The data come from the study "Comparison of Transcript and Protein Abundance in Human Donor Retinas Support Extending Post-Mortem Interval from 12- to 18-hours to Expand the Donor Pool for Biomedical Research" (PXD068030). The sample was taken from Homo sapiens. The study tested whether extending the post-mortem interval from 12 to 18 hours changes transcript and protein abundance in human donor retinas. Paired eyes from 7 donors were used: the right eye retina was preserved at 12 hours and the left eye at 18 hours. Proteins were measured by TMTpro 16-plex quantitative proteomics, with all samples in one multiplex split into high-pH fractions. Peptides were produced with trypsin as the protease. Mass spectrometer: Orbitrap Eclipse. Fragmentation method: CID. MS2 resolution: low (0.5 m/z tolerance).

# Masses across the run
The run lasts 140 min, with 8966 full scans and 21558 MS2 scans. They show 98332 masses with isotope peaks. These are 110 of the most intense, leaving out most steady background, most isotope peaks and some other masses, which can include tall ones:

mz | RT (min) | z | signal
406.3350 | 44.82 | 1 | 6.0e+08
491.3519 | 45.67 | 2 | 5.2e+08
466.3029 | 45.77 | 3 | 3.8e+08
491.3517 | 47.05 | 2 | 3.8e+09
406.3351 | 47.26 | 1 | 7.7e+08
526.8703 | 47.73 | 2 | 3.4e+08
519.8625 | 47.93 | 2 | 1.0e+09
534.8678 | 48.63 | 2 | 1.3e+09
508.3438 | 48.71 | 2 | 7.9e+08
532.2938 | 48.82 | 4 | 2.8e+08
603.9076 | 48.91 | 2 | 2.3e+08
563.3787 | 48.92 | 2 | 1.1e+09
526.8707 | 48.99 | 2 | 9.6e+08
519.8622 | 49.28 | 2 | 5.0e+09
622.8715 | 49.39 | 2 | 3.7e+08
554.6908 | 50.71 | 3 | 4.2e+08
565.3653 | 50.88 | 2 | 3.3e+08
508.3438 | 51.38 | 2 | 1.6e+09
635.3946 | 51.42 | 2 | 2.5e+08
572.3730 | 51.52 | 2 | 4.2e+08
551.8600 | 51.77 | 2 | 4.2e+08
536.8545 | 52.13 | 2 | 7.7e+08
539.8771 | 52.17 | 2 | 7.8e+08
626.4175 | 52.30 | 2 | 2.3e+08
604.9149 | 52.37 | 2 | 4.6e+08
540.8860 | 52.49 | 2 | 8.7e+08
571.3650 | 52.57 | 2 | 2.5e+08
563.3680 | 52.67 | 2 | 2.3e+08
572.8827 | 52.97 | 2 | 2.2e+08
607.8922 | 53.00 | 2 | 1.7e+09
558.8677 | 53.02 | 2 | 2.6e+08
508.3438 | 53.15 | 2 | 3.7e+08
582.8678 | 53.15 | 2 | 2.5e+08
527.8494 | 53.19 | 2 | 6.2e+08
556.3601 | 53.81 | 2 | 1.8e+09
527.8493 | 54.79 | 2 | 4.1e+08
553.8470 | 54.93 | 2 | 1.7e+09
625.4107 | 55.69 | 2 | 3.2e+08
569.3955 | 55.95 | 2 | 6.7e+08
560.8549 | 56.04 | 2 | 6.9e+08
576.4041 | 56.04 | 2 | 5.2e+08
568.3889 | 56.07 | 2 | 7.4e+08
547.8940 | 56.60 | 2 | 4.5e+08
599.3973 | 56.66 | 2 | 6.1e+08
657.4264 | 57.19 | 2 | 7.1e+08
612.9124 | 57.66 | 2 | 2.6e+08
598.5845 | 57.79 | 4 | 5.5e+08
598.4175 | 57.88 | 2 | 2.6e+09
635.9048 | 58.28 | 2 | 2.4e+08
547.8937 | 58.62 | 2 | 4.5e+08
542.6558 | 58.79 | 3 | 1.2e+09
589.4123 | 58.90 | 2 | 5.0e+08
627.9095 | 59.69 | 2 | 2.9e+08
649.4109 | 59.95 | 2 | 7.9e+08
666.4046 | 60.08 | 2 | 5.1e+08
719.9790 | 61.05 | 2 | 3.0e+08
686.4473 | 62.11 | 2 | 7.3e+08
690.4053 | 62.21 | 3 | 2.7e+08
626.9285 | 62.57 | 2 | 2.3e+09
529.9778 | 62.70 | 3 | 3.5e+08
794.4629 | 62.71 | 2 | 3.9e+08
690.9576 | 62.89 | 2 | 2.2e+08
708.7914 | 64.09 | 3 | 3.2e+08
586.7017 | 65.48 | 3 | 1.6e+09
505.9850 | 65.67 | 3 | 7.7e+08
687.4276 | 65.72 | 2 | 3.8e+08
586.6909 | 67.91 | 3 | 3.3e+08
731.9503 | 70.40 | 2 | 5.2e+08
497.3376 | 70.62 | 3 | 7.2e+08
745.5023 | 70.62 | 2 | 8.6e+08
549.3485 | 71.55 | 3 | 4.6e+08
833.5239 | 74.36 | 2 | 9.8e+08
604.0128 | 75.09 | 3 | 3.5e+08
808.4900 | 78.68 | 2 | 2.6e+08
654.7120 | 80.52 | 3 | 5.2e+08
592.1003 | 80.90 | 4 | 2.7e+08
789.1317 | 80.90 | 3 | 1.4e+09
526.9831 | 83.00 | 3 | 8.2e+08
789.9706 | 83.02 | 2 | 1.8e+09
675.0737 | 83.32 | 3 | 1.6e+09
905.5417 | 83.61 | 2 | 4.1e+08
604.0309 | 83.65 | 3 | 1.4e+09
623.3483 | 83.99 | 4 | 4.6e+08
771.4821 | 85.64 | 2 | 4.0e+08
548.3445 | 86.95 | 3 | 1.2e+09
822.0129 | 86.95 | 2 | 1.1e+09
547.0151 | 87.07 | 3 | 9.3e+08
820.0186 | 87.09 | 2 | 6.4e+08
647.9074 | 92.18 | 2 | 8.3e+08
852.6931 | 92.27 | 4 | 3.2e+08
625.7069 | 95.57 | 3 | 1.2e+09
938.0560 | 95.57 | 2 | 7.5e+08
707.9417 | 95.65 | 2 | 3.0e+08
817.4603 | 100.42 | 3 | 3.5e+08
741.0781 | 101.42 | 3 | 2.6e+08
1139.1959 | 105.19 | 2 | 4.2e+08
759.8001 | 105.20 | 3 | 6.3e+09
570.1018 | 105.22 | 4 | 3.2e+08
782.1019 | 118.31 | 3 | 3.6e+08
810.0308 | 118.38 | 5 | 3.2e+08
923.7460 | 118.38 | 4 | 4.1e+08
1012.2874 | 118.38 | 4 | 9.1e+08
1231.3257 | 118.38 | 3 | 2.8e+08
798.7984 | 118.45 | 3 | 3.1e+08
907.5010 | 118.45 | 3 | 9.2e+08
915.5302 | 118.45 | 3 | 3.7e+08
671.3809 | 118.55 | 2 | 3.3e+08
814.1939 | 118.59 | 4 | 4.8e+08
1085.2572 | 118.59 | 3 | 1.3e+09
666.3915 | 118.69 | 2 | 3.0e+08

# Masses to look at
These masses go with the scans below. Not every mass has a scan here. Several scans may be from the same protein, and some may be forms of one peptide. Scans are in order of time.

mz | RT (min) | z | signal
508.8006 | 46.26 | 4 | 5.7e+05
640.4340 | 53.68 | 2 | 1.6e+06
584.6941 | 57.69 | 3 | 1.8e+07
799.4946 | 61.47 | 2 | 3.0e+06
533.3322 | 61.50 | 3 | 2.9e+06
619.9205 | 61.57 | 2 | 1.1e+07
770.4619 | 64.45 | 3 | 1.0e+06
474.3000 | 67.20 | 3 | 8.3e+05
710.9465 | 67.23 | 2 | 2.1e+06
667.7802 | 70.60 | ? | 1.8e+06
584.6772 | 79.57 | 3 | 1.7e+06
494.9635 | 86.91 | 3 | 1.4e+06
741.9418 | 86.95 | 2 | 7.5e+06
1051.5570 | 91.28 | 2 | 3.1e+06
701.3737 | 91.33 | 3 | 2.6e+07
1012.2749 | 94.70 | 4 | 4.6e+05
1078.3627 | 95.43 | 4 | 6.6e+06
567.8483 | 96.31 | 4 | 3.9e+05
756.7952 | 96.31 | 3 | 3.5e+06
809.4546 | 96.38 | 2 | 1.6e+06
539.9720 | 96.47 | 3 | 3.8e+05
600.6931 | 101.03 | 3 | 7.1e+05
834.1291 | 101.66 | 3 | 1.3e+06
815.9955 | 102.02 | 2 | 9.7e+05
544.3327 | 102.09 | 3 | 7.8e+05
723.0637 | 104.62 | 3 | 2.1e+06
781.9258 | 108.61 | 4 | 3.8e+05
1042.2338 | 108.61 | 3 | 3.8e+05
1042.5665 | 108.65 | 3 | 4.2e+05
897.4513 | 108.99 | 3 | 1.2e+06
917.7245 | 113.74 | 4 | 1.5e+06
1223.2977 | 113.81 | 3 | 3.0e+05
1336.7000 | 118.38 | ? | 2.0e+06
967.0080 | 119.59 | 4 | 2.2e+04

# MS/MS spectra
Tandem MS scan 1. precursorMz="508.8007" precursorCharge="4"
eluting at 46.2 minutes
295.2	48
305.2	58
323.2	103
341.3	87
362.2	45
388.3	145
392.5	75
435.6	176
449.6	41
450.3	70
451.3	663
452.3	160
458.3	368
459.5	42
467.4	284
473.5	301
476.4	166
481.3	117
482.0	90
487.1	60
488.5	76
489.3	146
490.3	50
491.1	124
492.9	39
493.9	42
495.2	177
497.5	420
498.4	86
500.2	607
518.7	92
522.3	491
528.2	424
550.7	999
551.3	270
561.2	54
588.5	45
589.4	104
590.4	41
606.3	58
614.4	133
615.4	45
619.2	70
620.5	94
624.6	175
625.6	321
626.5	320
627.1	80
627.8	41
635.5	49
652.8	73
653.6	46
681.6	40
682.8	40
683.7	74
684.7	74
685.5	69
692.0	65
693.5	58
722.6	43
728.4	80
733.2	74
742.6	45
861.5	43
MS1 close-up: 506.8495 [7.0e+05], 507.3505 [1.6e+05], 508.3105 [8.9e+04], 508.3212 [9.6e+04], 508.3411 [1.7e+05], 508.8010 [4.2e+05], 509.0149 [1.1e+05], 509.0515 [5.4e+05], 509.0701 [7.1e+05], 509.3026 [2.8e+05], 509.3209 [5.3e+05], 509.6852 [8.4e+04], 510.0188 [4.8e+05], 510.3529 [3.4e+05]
Peak identities: [(451.3, "y1"), (614.4, "y2"), (728.4, "y3"), (722.6, "y7++"), (482.0, "y7+++"), (589.4, "b2"), (588.5, "b5++"), (435.6, "b6+++"), (528.2, "b8+++"), (590.4, "b2 isotope"), (615.4, "y2 isotope")]
Proposed peptide: [TMTpro]-FHK[TMTpro]PGENYK[TMTpro], 75%
From: Glutamine--tRNA ligase (QARS1, P47897), if the peptide is right

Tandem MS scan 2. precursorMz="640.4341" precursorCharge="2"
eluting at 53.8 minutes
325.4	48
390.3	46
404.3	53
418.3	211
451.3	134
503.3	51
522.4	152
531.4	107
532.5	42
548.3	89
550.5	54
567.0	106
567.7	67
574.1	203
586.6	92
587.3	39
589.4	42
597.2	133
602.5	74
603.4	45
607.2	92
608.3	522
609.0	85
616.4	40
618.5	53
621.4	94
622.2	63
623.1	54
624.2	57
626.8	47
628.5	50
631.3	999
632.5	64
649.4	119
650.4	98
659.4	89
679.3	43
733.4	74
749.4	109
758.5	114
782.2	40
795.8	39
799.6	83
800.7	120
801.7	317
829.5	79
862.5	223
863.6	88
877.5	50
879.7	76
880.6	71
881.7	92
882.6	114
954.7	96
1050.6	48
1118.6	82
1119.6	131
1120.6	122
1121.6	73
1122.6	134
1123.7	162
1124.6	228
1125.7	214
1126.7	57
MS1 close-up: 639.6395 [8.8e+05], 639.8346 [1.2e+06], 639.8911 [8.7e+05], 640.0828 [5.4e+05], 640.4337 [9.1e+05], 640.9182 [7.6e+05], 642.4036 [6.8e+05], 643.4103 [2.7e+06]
Peak identities: [(451.3, "y1"), (522.4, "y2"), (621.4, "y3"), (749.4, "y5"), (862.5, "y6"), (418.3, "b1"), (531.4, "b2"), (659.4, "b4"), (758.5, "b5"), (829.5, "b6"), (390.3, "a1"), (503.3, "a2"), (631.3, "precursor-H2O++"), (532.5, "b2 isotope"), (863.6, "y6 isotope")]
Proposed peptide: [TMTpro]-ILGAVAK[TMTpro], 55%

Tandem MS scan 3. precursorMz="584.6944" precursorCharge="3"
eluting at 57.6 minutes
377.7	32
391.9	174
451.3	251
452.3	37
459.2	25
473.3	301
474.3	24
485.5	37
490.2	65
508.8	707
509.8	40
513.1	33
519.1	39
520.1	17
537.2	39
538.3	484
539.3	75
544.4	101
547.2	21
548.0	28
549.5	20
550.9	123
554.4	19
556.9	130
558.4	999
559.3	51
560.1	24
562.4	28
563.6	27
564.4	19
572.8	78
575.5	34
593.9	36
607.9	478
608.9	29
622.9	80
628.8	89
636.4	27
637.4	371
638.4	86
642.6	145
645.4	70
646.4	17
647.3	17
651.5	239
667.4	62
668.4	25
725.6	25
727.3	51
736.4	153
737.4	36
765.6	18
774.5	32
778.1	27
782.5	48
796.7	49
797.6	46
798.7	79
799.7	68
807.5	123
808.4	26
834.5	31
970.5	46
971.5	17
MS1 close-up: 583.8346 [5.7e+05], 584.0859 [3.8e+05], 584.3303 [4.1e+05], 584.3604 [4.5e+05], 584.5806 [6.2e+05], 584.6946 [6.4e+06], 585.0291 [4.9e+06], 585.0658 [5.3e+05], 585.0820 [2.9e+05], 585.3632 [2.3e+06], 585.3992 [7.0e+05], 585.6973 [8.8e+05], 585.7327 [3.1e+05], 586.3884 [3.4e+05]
Peak identities: [(451.3, "y1"), (538.3, "y2"), (637.4, "y3"), (736.4, "y4"), (807.5, "y5"), (970.5, "y6"), (645.4, "b3"), (782.5, "b4"), (391.9, "b4++"), (473.3, "b5++"), (508.8, "b6++"), (558.4, "b7++"), (607.9, "b8++"), (651.5, "b9++"), (642.6, "b9-H2O++"), (452.3, "y1 isotope"), (539.3, "y2 isotope"), (638.4, "y3 isotope"), (646.4, "b3 isotope"), (737.4, "y4 isotope"), (808.4, "y5 isotope"), (971.5, "y6 isotope")]
Proposed peptide: [TMTpro]-LNLHYAVVSK[TMTpro], 99%
From: Glutamine--tRNA ligase (QARS1, P47897)

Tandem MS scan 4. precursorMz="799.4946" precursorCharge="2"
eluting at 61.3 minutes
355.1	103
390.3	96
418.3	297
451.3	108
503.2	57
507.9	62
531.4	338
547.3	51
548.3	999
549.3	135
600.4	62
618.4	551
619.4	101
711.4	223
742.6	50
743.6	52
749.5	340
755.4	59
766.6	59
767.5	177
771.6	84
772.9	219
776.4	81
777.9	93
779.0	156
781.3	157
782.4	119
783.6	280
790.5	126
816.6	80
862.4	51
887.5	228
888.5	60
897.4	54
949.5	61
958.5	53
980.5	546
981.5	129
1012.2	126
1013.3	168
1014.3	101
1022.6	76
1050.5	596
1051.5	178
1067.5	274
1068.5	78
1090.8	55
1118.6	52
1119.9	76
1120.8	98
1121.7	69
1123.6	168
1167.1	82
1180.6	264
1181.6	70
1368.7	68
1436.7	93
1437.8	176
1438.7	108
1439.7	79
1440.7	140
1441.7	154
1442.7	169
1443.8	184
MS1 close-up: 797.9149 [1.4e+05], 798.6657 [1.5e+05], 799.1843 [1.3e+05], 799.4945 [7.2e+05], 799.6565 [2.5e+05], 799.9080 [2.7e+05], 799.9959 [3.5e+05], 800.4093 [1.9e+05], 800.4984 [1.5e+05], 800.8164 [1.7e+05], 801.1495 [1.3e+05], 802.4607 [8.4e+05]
Peak identities: [(451.3, "y1"), (548.3, "y2"), (711.4, "y3"), (782.4, "y4"), (980.5, "y6"), (1067.5, "y7"), (1180.6, "y8"), (418.3, "b1"), (531.4, "b2"), (618.4, "b3"), (816.6, "b5"), (887.5, "b6"), (1050.5, "b7"), (600.4, "b3-H2O"), (390.3, "a1"), (1022.6, "a7"), (790.5, "precursor-H2O++"), (549.3, "y2 isotope"), (619.4, "b3 isotope"), (888.5, "b6 isotope"), (981.5, "y6 isotope"), (1051.5, "b7 isotope"), (1068.5, "y7 isotope"), (1181.6, "y8 isotope")]
Proposed peptide: [TMTpro]-LLSPTAYPK[TMTpro], 99%
From: Protein SCAI (SCAI, Q8N9R8)

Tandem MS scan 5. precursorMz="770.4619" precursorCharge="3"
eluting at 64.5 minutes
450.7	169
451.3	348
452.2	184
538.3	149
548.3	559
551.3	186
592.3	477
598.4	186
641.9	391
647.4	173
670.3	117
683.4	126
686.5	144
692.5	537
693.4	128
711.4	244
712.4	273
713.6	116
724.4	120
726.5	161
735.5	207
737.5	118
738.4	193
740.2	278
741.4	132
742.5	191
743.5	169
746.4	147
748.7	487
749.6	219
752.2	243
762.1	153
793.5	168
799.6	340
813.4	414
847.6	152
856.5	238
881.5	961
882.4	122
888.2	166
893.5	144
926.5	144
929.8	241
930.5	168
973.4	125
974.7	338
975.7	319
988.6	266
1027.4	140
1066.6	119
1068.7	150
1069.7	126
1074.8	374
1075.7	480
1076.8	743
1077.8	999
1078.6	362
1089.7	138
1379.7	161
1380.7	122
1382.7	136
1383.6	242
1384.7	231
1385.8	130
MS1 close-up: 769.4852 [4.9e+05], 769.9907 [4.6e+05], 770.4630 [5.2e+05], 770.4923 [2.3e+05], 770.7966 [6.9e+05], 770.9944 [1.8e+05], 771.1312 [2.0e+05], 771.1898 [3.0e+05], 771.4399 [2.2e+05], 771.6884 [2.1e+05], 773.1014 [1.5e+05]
Peak identities: [(451.3, "y1"), (598.4, "y2"), (712.4, "y3"), (813.4, "y4"), (926.5, "y5"), (737.5, "b1"), (450.7, "b2++"), (592.3, "b5++"), (641.9, "b6++"), (1383.6, "b7"), (692.5, "b7++"), (748.7, "b8++"), (799.6, "b9++"), (856.5, "b10++"), (930.5, "b11++"), (683.4, "b7-H2O++"), (847.6, "b10-H2O++"), (713.6, "y3 isotope"), (1384.7, "b7 isotope")]
Proposed peptide: [TMTpro]-K[TMTpro]YPGEVTLTNFK[TMTpro], 99%
From: Myelin transcription factor 1 (MYT1, Q01538)

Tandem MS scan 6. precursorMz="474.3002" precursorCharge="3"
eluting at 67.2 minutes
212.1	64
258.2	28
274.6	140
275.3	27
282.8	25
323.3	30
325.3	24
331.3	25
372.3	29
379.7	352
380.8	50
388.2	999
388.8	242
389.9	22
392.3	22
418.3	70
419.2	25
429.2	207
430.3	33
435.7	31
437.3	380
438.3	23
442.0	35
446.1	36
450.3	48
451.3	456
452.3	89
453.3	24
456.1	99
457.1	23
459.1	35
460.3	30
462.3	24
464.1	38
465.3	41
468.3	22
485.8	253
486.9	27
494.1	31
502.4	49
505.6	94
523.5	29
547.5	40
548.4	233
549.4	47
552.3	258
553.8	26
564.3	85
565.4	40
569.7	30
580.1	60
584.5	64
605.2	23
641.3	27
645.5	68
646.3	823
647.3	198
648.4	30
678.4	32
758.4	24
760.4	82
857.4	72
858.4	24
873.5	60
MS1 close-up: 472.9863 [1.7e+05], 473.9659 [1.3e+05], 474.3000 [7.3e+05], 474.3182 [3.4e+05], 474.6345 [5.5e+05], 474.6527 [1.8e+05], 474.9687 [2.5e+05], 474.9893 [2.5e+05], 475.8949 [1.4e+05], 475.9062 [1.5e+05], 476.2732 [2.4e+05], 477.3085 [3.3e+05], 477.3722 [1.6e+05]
Peak identities: [(451.3, "y1"), (564.3, "y2"), (678.4, "y3"), (388.2, "y4++"), (502.4, "y6++"), (418.3, "b1"), (646.3, "b3"), (857.4, "b5"), (429.2, "b5++"), (485.8, "b6++"), (419.2, "b1 isotope"), (452.3, "y1 isotope"), (565.4, "y2 isotope"), (647.3, "b3 isotope"), (858.4, "b5 isotope")]
Proposed peptide: [TMTpro]-LPMPNLK[TMTpro], 99%
From: Methanethiol oxidase (SELENBP1, Q13228)

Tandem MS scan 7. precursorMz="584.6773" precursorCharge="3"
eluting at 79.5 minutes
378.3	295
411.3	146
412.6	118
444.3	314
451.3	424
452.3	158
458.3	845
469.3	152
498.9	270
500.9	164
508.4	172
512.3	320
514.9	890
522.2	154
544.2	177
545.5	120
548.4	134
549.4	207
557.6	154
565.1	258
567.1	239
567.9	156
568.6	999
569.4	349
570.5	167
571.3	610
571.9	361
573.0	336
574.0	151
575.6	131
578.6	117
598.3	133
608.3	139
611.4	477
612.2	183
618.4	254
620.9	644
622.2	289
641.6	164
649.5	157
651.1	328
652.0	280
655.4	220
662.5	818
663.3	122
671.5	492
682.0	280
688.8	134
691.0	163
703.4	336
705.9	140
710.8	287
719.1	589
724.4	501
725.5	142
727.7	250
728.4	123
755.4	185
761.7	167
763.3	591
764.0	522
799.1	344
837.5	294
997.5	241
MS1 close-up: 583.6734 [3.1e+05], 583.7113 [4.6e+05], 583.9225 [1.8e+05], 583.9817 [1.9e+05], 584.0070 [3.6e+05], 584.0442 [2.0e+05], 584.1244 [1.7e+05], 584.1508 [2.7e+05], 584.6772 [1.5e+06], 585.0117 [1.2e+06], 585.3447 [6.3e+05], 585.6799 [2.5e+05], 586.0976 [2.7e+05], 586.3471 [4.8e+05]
Peak identities: [(411.3, "y4"), (512.3, "y5"), (724.4, "y7"), (837.5, "y8"), (997.5, "y9"), (618.4, "b3"), (755.4, "b4"), (378.3, "b4++"), (458.3, "b5++"), (514.9, "b6++"), (571.3, "b7++"), (620.9, "b8++"), (671.5, "b9++"), (763.3, "b11++"), (799.1, "b12++"), (611.4, "y6 or y11++"), (725.5, "y7 isotope")]
Proposed peptide: [TMTpro]-LLSHC[Carbamidomethyl]LLVTLAAH, 99%
From: Hemoglobin subunit alpha (HBA1, P69905) (or a close relative)

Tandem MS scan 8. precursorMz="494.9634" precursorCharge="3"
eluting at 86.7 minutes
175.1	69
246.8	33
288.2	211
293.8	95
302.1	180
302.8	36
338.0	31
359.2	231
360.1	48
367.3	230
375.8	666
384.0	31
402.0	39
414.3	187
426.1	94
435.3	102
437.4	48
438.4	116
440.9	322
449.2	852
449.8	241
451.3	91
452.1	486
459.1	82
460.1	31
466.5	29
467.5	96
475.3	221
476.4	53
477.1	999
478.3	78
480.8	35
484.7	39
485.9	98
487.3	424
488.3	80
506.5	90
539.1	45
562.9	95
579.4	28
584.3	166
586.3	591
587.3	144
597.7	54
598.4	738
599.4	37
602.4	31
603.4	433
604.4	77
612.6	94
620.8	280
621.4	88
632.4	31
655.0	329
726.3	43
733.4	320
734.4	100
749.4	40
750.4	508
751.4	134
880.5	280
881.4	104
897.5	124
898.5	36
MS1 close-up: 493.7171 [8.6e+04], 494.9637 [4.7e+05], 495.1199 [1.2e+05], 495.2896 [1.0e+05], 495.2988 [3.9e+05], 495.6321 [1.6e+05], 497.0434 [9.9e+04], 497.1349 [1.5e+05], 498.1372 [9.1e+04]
Peak identities: [(175.1, "y1"), (288.2, "y2"), (359.2, "y3"), (487.3, "y4"), (586.3, "y5"), (293.8, "y5++"), (733.4, "y6"), (367.3, "y6++"), (880.5, "y7"), (440.9, "y7++"), (475.3, "b2"), (603.4, "b3"), (750.4, "b4"), (897.5, "b5"), (449.2, "b5++"), (562.9, "b7++"), (598.4, "b8++"), (655.0, "b9++"), (360.1, "y3 isotope"), (476.4, "b2 isotope"), (488.3, "y4 isotope"), (587.3, "y5 isotope"), (604.4, "b3 isotope"), (734.4, "y6 isotope"), (751.4, "b4 isotope"), (881.4, "y7 isotope"), (898.5, "b5 isotope")]
Proposed peptide: [TMTpro]-AVQFFVQALR, 99%
From: DnaJ homolog subfamily C member 7 (DNAJC7, Q99615)

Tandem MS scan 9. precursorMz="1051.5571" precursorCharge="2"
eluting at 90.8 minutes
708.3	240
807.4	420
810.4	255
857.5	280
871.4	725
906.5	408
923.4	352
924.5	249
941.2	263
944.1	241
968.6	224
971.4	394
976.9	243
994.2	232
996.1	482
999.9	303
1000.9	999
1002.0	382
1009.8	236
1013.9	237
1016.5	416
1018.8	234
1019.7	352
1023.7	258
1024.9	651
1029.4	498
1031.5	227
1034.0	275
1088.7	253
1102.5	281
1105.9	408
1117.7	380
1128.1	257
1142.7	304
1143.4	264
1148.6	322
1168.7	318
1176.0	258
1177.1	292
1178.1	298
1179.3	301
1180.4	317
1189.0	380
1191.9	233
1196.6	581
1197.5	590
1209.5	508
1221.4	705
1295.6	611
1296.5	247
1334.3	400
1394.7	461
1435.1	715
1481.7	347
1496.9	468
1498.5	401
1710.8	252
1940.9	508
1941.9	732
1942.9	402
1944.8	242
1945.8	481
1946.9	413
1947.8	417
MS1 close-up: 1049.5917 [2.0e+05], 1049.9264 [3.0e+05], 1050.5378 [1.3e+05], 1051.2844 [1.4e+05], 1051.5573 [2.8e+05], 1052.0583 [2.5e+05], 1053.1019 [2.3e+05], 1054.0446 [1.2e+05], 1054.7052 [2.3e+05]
Peak identities: [(810.4, "y6"), (923.4, "y7"), (1196.6, "y9"), (1295.6, "y10"), (1394.7, "y11"), (1481.7, "y12"), (1710.8, "y15"), (708.3, "b5"), (807.4, "b6"), (906.5, "b7"), (924.5, "y7 isotope"), (1296.5, "y10 isotope")]
Proposed peptide: [TMTpro]-SGTASVVC[Carbamidomethyl]LLNNFYPR, 90%
From: Immunoglobulin kappa constant (IGKC, P01834) (or a close relative)

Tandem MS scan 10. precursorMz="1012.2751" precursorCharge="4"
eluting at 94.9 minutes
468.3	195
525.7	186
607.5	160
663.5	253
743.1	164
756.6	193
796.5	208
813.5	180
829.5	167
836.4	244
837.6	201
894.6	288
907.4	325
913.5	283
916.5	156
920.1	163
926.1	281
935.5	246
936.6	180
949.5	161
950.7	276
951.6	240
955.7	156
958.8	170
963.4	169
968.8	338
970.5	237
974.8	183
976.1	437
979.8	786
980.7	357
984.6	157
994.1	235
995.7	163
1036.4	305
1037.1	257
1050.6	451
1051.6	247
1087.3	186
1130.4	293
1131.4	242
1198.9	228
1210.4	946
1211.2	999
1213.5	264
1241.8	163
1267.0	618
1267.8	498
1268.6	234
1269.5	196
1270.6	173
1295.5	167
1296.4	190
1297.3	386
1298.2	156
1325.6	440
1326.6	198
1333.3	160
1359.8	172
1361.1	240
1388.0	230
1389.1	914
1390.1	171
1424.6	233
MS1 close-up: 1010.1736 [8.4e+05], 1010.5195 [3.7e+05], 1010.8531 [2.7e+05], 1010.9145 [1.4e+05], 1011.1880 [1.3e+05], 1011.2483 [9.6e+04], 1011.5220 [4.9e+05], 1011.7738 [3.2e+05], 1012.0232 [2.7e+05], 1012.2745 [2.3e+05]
Peak identities: none made
Proposed peptide: not identified

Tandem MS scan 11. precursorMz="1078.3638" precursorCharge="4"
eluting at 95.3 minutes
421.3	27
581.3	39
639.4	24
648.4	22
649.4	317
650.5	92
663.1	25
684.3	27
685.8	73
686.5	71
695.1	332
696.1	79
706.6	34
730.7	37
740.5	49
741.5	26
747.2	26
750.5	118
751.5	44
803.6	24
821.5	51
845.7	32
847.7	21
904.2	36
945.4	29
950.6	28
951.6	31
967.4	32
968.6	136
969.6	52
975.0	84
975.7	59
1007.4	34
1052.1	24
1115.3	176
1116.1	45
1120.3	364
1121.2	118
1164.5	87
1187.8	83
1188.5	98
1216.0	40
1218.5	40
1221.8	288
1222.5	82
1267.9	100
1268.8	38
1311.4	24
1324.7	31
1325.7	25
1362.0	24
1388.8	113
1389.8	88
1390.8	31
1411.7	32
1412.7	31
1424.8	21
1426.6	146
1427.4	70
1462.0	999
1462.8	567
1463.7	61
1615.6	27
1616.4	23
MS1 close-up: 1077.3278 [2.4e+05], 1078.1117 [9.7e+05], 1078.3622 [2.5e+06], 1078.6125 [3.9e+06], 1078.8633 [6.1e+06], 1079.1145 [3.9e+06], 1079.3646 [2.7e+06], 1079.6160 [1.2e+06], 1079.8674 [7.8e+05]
Peak identities: [(649.4, "y3"), (750.5, "y4"), (821.5, "y5"), (968.6, "y6"), (1388.8, "y10"), (695.1, "y10++"), (730.7, "y11++"), (1324.7, "b10"), (1411.7, "b11"), (1120.3, "b16++"), (1267.9, "b19++"), (1311.4, "b20++"), (1362.0, "b21++"), (1426.6, "b22++"), (1462.0, "b23++"), (1615.6, "b26++"), (950.6, "y6-H2O"), (951.6, "y6-NH3"), (650.5, "y3 isotope"), (751.5, "y4 isotope"), (969.6, "y6 isotope"), (1325.7, "b10 isotope"), (1389.8, "y10 isotope"), (1412.7, "b11 isotope")]
Proposed peptide: [TMTpro]-LAGAWASEAYSPQGLK[TMTpro]PVVSTEAPPIIFATPTK[TMTpro], 90%
From: Cytochrome c oxidase subunit 7A2-like, mitochondrial (COX7A2L, O14548)

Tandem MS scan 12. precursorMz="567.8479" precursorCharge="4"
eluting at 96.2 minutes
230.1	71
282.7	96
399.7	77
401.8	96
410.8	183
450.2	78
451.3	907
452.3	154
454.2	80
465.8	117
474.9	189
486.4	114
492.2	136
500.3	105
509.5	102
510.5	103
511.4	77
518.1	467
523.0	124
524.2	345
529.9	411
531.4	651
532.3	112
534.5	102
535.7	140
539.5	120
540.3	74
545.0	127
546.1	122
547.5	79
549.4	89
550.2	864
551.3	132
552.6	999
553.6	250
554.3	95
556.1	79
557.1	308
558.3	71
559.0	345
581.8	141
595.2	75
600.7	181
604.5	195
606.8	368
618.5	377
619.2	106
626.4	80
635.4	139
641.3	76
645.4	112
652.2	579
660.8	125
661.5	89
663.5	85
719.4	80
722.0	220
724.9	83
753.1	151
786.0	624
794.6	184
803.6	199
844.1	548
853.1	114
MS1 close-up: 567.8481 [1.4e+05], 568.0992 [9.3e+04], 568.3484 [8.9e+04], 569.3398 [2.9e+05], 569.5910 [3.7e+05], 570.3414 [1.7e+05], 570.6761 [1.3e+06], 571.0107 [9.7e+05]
Peak identities: [(451.3, "y1"), (663.5, "y3"), (604.5, "y8++"), (660.8, "y9++"), (724.9, "y10++"), (719.4, "b4"), (531.4, "b7++"), (581.8, "b8++"), (753.1, "b11++"), (803.6, "b12++"), (853.1, "b13++"), (547.5, "y2-NH3"), (794.6, "b12-H2O++"), (844.1, "b13-H2O++"), (452.3, "y1 isotope")]
Proposed peptide: [TMTpro]-ITSLTQLTDNLTVLK[TMTpro], 99%
From: E3 ubiquitin-protein ligase TRIM32 (TRIM32, Q13049)

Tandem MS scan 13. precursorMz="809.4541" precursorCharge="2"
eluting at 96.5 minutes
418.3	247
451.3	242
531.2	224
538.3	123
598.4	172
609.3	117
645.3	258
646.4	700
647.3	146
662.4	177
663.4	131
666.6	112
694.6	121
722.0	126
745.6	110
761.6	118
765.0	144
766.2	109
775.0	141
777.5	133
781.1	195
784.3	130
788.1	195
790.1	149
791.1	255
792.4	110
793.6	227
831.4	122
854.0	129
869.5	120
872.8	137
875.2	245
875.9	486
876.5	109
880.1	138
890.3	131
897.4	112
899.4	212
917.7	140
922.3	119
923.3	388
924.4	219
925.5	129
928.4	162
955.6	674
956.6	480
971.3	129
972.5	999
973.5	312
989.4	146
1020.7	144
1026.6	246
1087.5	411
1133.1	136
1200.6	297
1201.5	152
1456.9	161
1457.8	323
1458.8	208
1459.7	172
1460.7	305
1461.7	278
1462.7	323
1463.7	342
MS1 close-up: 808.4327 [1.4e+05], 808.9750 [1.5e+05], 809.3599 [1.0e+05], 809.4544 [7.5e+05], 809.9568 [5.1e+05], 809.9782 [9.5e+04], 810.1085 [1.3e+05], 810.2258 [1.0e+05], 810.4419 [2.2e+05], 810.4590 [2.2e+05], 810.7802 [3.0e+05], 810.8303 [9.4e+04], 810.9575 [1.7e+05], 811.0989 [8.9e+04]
Peak identities: [(694.6, "y6"), (972.5, "y8"), (1087.5, "y9"), (1200.6, "y10"), (418.3, "b1"), (646.4, "b3"), (793.6, "b4"), (531.2, "y5 or b2"), (647.3, "b3 isotope"), (973.5, "y8 isotope"), (1201.5, "y10 isotope")]
Proposed peptide: [TMTpro]-LIDFMYSGVLR, 98%
From: Zinc finger and BTB domain-containing protein 20 (ZBTB20, Q9HC78)

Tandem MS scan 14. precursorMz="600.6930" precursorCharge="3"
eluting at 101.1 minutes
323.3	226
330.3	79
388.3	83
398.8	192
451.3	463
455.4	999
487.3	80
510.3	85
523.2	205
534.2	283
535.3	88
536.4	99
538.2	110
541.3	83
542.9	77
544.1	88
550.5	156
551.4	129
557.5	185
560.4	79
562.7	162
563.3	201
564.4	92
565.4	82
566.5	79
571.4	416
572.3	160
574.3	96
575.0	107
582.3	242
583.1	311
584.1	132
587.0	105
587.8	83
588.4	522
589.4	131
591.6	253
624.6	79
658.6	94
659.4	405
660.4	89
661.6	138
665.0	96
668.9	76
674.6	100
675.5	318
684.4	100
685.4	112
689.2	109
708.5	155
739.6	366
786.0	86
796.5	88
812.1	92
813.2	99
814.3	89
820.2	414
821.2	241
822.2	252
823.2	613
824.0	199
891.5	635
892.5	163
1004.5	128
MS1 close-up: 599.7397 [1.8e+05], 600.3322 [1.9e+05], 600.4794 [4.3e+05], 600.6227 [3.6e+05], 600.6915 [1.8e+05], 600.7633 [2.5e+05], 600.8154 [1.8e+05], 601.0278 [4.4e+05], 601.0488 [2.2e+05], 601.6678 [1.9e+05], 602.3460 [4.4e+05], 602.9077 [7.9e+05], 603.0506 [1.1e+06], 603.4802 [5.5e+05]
Peak identities: [(451.3, "y1"), (588.4, "y2"), (659.4, "y3"), (330.3, "y3++"), (796.5, "y4"), (455.4, "y5++"), (891.5, "b6"), (1004.5, "b7"), (571.4, "b8++"), (675.5, "b10++"), (487.3, "b2-H2O"), (589.4, "y2 isotope"), (660.4, "y3 isotope"), (892.5, "b6 isotope")]
Proposed peptide: [TMTpro]-LSALSDLHAHK[TMTpro], 99%
From: Hemoglobin subunit alpha (HBA1, P69905) (or a close relative)

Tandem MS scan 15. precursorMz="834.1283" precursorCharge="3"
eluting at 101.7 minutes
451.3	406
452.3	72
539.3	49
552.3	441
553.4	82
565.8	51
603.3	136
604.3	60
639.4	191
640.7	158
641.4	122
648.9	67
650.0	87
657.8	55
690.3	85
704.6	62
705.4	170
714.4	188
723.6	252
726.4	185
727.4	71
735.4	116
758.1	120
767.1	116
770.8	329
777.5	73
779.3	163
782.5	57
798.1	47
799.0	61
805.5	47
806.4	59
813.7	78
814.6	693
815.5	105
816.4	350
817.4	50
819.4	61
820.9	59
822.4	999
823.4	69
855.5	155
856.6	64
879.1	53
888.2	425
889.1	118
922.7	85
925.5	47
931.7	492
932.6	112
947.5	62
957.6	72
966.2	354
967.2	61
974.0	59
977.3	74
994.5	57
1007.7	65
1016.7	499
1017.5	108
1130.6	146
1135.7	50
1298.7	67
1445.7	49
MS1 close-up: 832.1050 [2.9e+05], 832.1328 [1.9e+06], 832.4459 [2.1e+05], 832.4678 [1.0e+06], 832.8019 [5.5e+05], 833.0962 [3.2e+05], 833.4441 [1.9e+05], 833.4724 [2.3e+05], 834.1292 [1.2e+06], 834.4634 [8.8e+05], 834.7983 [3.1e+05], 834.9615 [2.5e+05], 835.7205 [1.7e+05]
Peak identities: [(451.3, "y1"), (552.3, "y2"), (639.4, "y3"), (726.4, "y4"), (855.5, "y5"), (777.5, "y11++"), (947.5, "b6"), (1135.7, "b8"), (1298.7, "b9"), (650.0, "b9++"), (1445.7, "b10"), (723.6, "b10++"), (767.1, "b11++"), (888.2, "b13++"), (931.7, "b14++"), (816.4, "b5-H2O"), (714.4, "b10-H2O++"), (758.1, "b11-H2O++"), (814.6, "b12-H2O++"), (879.1, "b13-H2O++"), (922.7, "b14-H2O++"), (966.2, "b15-H2O++"), (1016.7, "b16-H2O++"), (806.4, "a5"), (452.3, "y1 isotope"), (553.4, "y2 isotope"), (727.4, "y4 isotope"), (817.4, "b5-H2O isotope"), (856.6, "y5 isotope")]
Proposed peptide: [TMTpro]-LSLESLTSYFSIESSTK[TMTpro], 99%
From: Apolipoprotein B-100 (APOB, P04114)

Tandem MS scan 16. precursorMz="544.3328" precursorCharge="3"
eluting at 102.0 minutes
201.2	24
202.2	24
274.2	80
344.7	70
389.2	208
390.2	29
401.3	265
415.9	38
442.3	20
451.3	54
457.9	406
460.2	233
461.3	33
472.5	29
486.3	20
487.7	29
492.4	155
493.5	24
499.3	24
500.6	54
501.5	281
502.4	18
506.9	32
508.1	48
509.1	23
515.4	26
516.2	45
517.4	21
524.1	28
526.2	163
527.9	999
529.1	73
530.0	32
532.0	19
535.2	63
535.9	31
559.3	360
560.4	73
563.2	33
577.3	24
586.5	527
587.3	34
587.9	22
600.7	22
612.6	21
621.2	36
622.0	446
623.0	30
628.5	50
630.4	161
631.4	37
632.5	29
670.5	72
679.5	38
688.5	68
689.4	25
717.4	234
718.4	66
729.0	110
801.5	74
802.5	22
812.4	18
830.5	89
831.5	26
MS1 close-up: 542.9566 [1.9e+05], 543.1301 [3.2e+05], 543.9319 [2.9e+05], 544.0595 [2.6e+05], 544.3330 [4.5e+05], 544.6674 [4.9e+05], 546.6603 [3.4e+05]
Peak identities: [(274.2, "y2"), (389.2, "y3"), (460.2, "y4"), (559.3, "y5"), (630.4, "y6"), (717.4, "y7"), (830.5, "y8"), (688.5, "b4"), (801.5, "b5"), (401.3, "b5++"), (457.9, "b6++"), (501.5, "b7++"), (586.5, "b9++"), (622.0, "b10++"), (729.0, "b12++"), (492.4, "b7-H2O++"), (527.9, "b8-H2O++"), (560.4, "y5 isotope"), (631.4, "y6 isotope"), (689.4, "b4 isotope"), (718.4, "y7 isotope"), (802.5, "b5 isotope"), (831.5, "y8 isotope")]
Proposed peptide: [TMTpro]-LAQALLSAVADVR, 99%
From: GPI alpha-1,2-mannosyltransferase 3 (PIGB, Q92521)

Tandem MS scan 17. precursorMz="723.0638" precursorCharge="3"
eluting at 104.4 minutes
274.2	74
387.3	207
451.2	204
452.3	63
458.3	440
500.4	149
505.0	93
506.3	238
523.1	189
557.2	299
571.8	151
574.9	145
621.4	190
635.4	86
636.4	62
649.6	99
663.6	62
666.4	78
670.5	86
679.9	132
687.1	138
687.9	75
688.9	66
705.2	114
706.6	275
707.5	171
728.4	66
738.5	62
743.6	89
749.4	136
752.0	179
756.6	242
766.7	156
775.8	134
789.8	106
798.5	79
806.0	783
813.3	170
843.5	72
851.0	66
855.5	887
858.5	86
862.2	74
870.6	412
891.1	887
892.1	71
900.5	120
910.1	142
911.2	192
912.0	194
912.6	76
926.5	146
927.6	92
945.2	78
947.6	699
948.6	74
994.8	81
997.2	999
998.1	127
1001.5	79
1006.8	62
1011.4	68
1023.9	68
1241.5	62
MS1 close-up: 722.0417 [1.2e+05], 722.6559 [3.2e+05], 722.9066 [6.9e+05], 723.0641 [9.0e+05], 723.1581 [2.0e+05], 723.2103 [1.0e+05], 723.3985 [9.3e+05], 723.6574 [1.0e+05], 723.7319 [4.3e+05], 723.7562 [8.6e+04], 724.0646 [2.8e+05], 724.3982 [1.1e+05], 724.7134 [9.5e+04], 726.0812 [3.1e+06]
Peak identities: [(274.2, "y2"), (387.3, "y3"), (458.3, "y4"), (557.2, "y5"), (670.5, "y6"), (798.5, "y7"), (926.5, "y8"), (1011.4, "b7"), (571.8, "b8++"), (1241.5, "b9"), (621.4, "b9++"), (749.4, "b11++"), (806.0, "b12++"), (855.5, "b13++"), (891.1, "b14++"), (947.6, "b15++"), (997.2, "b16++"), (927.6, "y8 isotope")]
Proposed peptide: [TMTpro]-GTLC[Carbamidomethyl]SMGMVQQLVALVR, 90%
From: Hsp70-binding protein 1 (HSPBP1, Q9NZL4)

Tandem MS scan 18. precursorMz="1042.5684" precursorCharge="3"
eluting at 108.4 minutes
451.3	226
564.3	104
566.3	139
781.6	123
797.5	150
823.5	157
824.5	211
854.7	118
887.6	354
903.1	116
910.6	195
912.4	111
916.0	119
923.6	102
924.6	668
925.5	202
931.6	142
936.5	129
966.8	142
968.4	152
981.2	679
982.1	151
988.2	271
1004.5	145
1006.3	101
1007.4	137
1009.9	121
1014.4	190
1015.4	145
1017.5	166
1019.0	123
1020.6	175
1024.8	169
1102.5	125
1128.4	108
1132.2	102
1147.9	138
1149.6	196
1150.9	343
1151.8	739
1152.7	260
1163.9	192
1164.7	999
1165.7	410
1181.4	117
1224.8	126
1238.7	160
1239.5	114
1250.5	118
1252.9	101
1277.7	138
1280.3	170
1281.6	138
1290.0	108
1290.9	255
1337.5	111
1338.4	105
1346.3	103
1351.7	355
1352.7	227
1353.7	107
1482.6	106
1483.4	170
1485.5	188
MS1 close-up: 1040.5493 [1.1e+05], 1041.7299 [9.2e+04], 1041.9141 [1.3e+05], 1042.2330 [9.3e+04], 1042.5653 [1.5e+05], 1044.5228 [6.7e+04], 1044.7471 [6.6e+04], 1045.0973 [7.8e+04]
Peak identities: [(451.3, "y1"), (564.3, "y2"), (824.5, "y4"), (1164.7, "y7"), (1277.7, "y8"), (781.6, "y10++"), (887.6, "y12++"), (1346.3, "y20++"), (936.5, "b5"), (1181.4, "b7"), (1238.7, "b8"), (1351.7, "b9"), (924.6, "b13++"), (981.2, "b14++"), (1150.9, "b17++"), (1281.6, "b19++"), (1020.6, "b15-H2O++"), (1165.7, "y7 isotope"), (1352.7, "b9 isotope")]
Proposed peptide: [TMTpro]-EFNLQNMGLPDFHIPENLFLK[TMTpro] isolated at M+1, 98%
From: Apolipoprotein B-100 (APOB, P04114)

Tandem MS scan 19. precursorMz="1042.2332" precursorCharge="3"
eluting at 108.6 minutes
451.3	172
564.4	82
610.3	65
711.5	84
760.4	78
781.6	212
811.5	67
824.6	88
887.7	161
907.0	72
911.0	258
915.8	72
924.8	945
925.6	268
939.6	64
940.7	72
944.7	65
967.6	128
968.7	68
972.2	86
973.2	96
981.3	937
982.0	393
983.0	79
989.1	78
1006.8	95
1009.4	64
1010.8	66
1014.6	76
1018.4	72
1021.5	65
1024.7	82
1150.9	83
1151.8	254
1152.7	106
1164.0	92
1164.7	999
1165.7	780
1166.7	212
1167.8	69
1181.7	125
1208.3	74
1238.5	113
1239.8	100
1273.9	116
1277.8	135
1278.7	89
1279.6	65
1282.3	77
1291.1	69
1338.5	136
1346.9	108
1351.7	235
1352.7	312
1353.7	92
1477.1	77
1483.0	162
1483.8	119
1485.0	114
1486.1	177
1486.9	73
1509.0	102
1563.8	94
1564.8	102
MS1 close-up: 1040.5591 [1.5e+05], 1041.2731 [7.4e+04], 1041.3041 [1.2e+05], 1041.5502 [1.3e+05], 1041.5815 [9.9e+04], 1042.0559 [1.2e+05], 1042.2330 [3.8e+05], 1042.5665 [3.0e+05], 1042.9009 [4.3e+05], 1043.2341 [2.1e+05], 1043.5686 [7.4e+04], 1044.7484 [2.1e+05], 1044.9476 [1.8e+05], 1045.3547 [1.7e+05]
Peak identities: [(451.3, "y1"), (564.4, "y2"), (711.5, "y3"), (824.6, "y4"), (1164.7, "y7"), (1277.8, "y8"), (781.6, "y10++"), (887.7, "y12++"), (1181.7, "b7"), (1238.5, "b8"), (1351.7, "b9"), (1563.8, "b11"), (924.8, "b13++"), (981.3, "b14++"), (1165.7, "y7 isotope"), (1278.7, "y8 isotope"), (1564.8, "b11 isotope")]
Proposed peptide: [TMTpro]-EFNLQNMGLPDFHIPENLFLK[TMTpro], 99%
From: Apolipoprotein B-100 (APOB, P04114)

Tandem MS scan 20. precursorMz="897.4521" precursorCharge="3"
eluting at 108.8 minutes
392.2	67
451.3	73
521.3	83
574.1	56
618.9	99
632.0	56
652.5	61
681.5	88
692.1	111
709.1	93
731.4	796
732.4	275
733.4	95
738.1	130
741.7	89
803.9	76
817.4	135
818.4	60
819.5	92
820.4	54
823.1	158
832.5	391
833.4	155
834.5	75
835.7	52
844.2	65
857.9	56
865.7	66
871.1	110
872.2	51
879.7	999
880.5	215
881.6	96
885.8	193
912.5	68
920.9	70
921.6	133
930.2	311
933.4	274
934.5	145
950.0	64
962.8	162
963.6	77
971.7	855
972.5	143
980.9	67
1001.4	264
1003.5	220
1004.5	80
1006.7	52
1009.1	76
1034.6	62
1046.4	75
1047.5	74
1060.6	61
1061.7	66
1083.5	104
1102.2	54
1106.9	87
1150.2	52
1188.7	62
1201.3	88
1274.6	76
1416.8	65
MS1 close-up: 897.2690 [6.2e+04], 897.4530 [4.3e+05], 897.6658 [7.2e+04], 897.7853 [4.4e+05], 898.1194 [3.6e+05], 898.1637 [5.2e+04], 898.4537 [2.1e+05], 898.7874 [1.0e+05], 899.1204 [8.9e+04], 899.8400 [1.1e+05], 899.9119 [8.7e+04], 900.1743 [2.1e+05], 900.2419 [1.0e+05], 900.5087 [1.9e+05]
Peak identities: [(392.2, "y3"), (521.3, "y4"), (731.4, "y6"), (832.5, "y7"), (933.4, "y8"), (1274.6, "y11"), (817.4, "b4"), (1003.5, "b5"), (1060.6, "b6"), (1188.7, "b7"), (1416.8, "b9"), (709.1, "b9++"), (823.1, "b11++"), (879.7, "b12++"), (930.2, "b13++"), (1150.2, "b17++"), (971.7, "b14-H2O++"), (732.4, "y6 isotope"), (818.4, "b4 isotope"), (833.4, "y7 isotope"), (934.5, "y8 isotope"), (1004.5, "b5 isotope")]
Proposed peptide: [TMTpro]-FFAFWGQDINNLTTPLEC[Carbamidomethyl]GR, 99%
From: Pyruvate dehydrogenase phosphatase regulatory subunit, mitochondrial (PDPR, Q8NCN5)

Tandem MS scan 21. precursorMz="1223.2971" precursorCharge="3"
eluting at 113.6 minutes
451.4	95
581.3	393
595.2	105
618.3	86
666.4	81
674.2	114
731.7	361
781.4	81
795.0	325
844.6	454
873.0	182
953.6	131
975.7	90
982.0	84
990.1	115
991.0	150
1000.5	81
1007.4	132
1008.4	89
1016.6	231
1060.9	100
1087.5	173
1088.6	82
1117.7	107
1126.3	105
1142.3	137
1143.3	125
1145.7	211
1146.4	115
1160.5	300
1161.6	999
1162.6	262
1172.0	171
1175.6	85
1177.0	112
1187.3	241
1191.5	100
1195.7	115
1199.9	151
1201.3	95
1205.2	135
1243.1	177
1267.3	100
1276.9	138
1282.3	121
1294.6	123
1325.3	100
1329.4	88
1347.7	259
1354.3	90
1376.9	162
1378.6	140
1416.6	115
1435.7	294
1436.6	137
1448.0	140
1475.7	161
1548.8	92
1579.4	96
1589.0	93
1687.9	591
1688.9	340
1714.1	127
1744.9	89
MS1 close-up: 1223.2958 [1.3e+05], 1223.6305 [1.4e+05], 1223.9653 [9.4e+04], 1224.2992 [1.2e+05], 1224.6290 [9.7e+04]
Peak identities: [(595.2, "y3"), (666.4, "y4"), (781.4, "y5"), (1007.4, "y7"), (1161.6, "y9"), (581.3, "y9++"), (1378.6, "y11"), (1435.7, "y12"), (991.0, "y17++"), (1016.6, "b6"), (1087.5, "b7"), (1347.7, "b9"), (1475.7, "b10"), (1589.0, "b11"), (795.0, "b11++"), (1687.9, "b12"), (844.6, "b12++"), (1744.9, "b13"), (1145.7, "b18++"), (982.0, "y17-H2O++"), (1008.4, "y7 isotope"), (1088.6, "b7 isotope"), (1162.6, "y9 isotope"), (1436.6, "y12 isotope"), (1688.9, "b12 isotope")]
Proposed peptide: [TMTpro]-QQQDLVAFLQLVGC[Carbamidomethyl]SLQGGC[Carbamidomethyl]PGPEDAGSK[TMTpro], 99%
From: Gasdermin-E (GSDME, O60443)

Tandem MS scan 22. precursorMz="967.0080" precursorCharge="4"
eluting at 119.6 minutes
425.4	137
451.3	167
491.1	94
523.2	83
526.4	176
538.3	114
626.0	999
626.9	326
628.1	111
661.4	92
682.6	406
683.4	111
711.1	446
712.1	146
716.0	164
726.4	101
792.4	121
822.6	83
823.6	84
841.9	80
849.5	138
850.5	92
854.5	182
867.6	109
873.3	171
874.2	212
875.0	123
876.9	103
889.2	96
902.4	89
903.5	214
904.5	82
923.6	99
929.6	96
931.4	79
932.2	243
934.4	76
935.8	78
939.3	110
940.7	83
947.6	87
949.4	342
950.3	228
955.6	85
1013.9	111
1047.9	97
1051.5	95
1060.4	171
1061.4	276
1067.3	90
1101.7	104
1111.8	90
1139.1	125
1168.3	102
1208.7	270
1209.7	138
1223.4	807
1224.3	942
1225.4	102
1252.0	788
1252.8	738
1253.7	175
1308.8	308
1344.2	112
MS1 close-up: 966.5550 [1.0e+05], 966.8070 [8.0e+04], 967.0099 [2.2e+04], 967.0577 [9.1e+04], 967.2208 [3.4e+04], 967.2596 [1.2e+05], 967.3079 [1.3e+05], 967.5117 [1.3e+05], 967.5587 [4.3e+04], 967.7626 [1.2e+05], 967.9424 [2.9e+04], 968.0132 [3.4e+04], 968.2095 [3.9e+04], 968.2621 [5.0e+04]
Peak identities: [(451.3, "y1"), (538.3, "y2"), (1223.4, "y20++"), (1252.0, "y21++"), (661.4, "b4"), (792.4, "b5"), (849.5, "b6"), (1051.5, "b8"), (626.0, "b10++"), (682.6, "b11++"), (711.1, "b12++"), (935.8, "y15-H2O++"), (850.5, "b6 isotope")]
Proposed peptide: [TMTpro]-TAIAMGMAQALGPDTPFTAIAGSEIFSLEMSK[TMTpro], 90%
From: RuvB-like 2 (RUVBL2, Q9Y230)

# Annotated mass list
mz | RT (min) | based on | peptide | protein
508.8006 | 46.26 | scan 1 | [TMTpro]-FHK[TMTpro]PGENYK[TMTpro] (uncertain) | QARS1, if the peptide is right
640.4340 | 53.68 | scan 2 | [TMTpro]-ILGAVAK[TMTpro] (uncertain) | -
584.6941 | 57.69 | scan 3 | [TMTpro]-LNLHYAVVSK[TMTpro] | QARS1
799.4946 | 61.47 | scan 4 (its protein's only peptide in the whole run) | [TMTpro]-LLSPTAYPK[TMTpro] | SCAI (rests on one peptide)
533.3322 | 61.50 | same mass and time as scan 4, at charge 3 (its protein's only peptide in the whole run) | [TMTpro]-LLSPTAYPK[TMTpro] | SCAI (rests on one peptide)
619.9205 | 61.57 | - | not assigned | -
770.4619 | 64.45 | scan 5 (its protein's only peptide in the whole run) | [TMTpro]-K[TMTpro]YPGEVTLTNFK[TMTpro] | MYT1 (rests on one peptide)
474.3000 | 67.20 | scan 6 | [TMTpro]-LPMPNLK[TMTpro] | SELENBP1
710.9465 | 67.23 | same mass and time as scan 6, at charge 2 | [TMTpro]-LPMPNLK[TMTpro] | SELENBP1
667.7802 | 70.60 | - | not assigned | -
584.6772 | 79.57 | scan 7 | [TMTpro]-LLSHC[Carbamidomethyl]LLVTLAAH | HBA1 (or a close relative)
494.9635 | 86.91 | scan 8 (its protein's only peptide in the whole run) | [TMTpro]-AVQFFVQALR | DNAJC7 (rests on one peptide)
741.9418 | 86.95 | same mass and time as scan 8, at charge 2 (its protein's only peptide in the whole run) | [TMTpro]-AVQFFVQALR | DNAJC7 (rests on one peptide)
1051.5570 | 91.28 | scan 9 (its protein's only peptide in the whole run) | [TMTpro]-SGTASVVC[Carbamidomethyl]LLNNFYPR | IGKC (or a close relative) (rests on one peptide)
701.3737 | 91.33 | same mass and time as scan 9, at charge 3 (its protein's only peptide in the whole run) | [TMTpro]-SGTASVVC[Carbamidomethyl]LLNNFYPR | IGKC (or a close relative) (rests on one peptide)
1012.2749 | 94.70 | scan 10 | not assigned | -
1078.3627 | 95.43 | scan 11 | [TMTpro]-LAGAWASEAYSPQGLK[TMTpro]PVVSTEAPPIIFATPTK[TMTpro] | COX7A2L
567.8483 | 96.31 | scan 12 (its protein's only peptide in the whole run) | [TMTpro]-ITSLTQLTDNLTVLK[TMTpro] | TRIM32 (rests on one peptide)
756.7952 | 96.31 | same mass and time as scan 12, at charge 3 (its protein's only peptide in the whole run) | [TMTpro]-ITSLTQLTDNLTVLK[TMTpro] | TRIM32 (rests on one peptide)
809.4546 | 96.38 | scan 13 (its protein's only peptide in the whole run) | [TMTpro]-LIDFMYSGVLR | ZBTB20 (rests on one peptide)
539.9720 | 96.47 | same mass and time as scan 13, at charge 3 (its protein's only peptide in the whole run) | [TMTpro]-LIDFMYSGVLR | ZBTB20 (rests on one peptide)
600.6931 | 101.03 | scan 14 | [TMTpro]-LSALSDLHAHK[TMTpro] | HBA1 (or a close relative)
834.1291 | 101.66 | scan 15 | [TMTpro]-LSLESLTSYFSIESSTK[TMTpro] | APOB
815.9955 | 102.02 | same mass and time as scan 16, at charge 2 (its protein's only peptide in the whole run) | [TMTpro]-LAQALLSAVADVR | PIGB (rests on one peptide)
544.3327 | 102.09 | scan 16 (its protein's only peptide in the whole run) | [TMTpro]-LAQALLSAVADVR | PIGB (rests on one peptide)
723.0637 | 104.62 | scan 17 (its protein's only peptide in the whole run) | [TMTpro]-GTLC[Carbamidomethyl]SMGMVQQLVALVR | HSPBP1 (rests on one peptide)
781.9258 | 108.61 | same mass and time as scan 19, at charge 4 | [TMTpro]-EFNLQNMGLPDFHIPENLFLK[TMTpro] | APOB
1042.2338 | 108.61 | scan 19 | [TMTpro]-EFNLQNMGLPDFHIPENLFLK[TMTpro] | APOB
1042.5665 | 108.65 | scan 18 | [TMTpro]-EFNLQNMGLPDFHIPENLFLK[TMTpro] isolated at M+1 | APOB
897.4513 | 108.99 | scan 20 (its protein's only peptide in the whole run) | [TMTpro]-FFAFWGQDINNLTTPLEC[Carbamidomethyl]GR | PDPR (rests on one peptide)
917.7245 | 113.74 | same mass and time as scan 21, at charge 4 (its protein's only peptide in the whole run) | [TMTpro]-QQQDLVAFLQLVGC[Carbamidomethyl]SLQGGC[Carbamidomethyl]PGPEDAGSK[TMTpro] | GSDME (rests on one peptide)
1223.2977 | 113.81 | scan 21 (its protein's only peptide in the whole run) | [TMTpro]-QQQDLVAFLQLVGC[Carbamidomethyl]SLQGGC[Carbamidomethyl]PGPEDAGSK[TMTpro] | GSDME (rests on one peptide)
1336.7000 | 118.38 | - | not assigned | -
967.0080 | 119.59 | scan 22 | [TMTpro]-TAIAMGMAQALGPDTPFTAIAGSEIFSLEMSK[TMTpro] | RUVBL2

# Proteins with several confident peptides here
- Scans 7 and 14: 2 peptides of Hemoglobin subunit alpha (HBA1, P69905). These scans cover residues 81-91 and 101-113 of its 142 residues.
- Scans 15, 18 and 19: 2 peptides of Apolipoprotein B-100 (APOB, P04114). These scans cover residues 1260-1280 and 3481-3497 of its 4563 residues.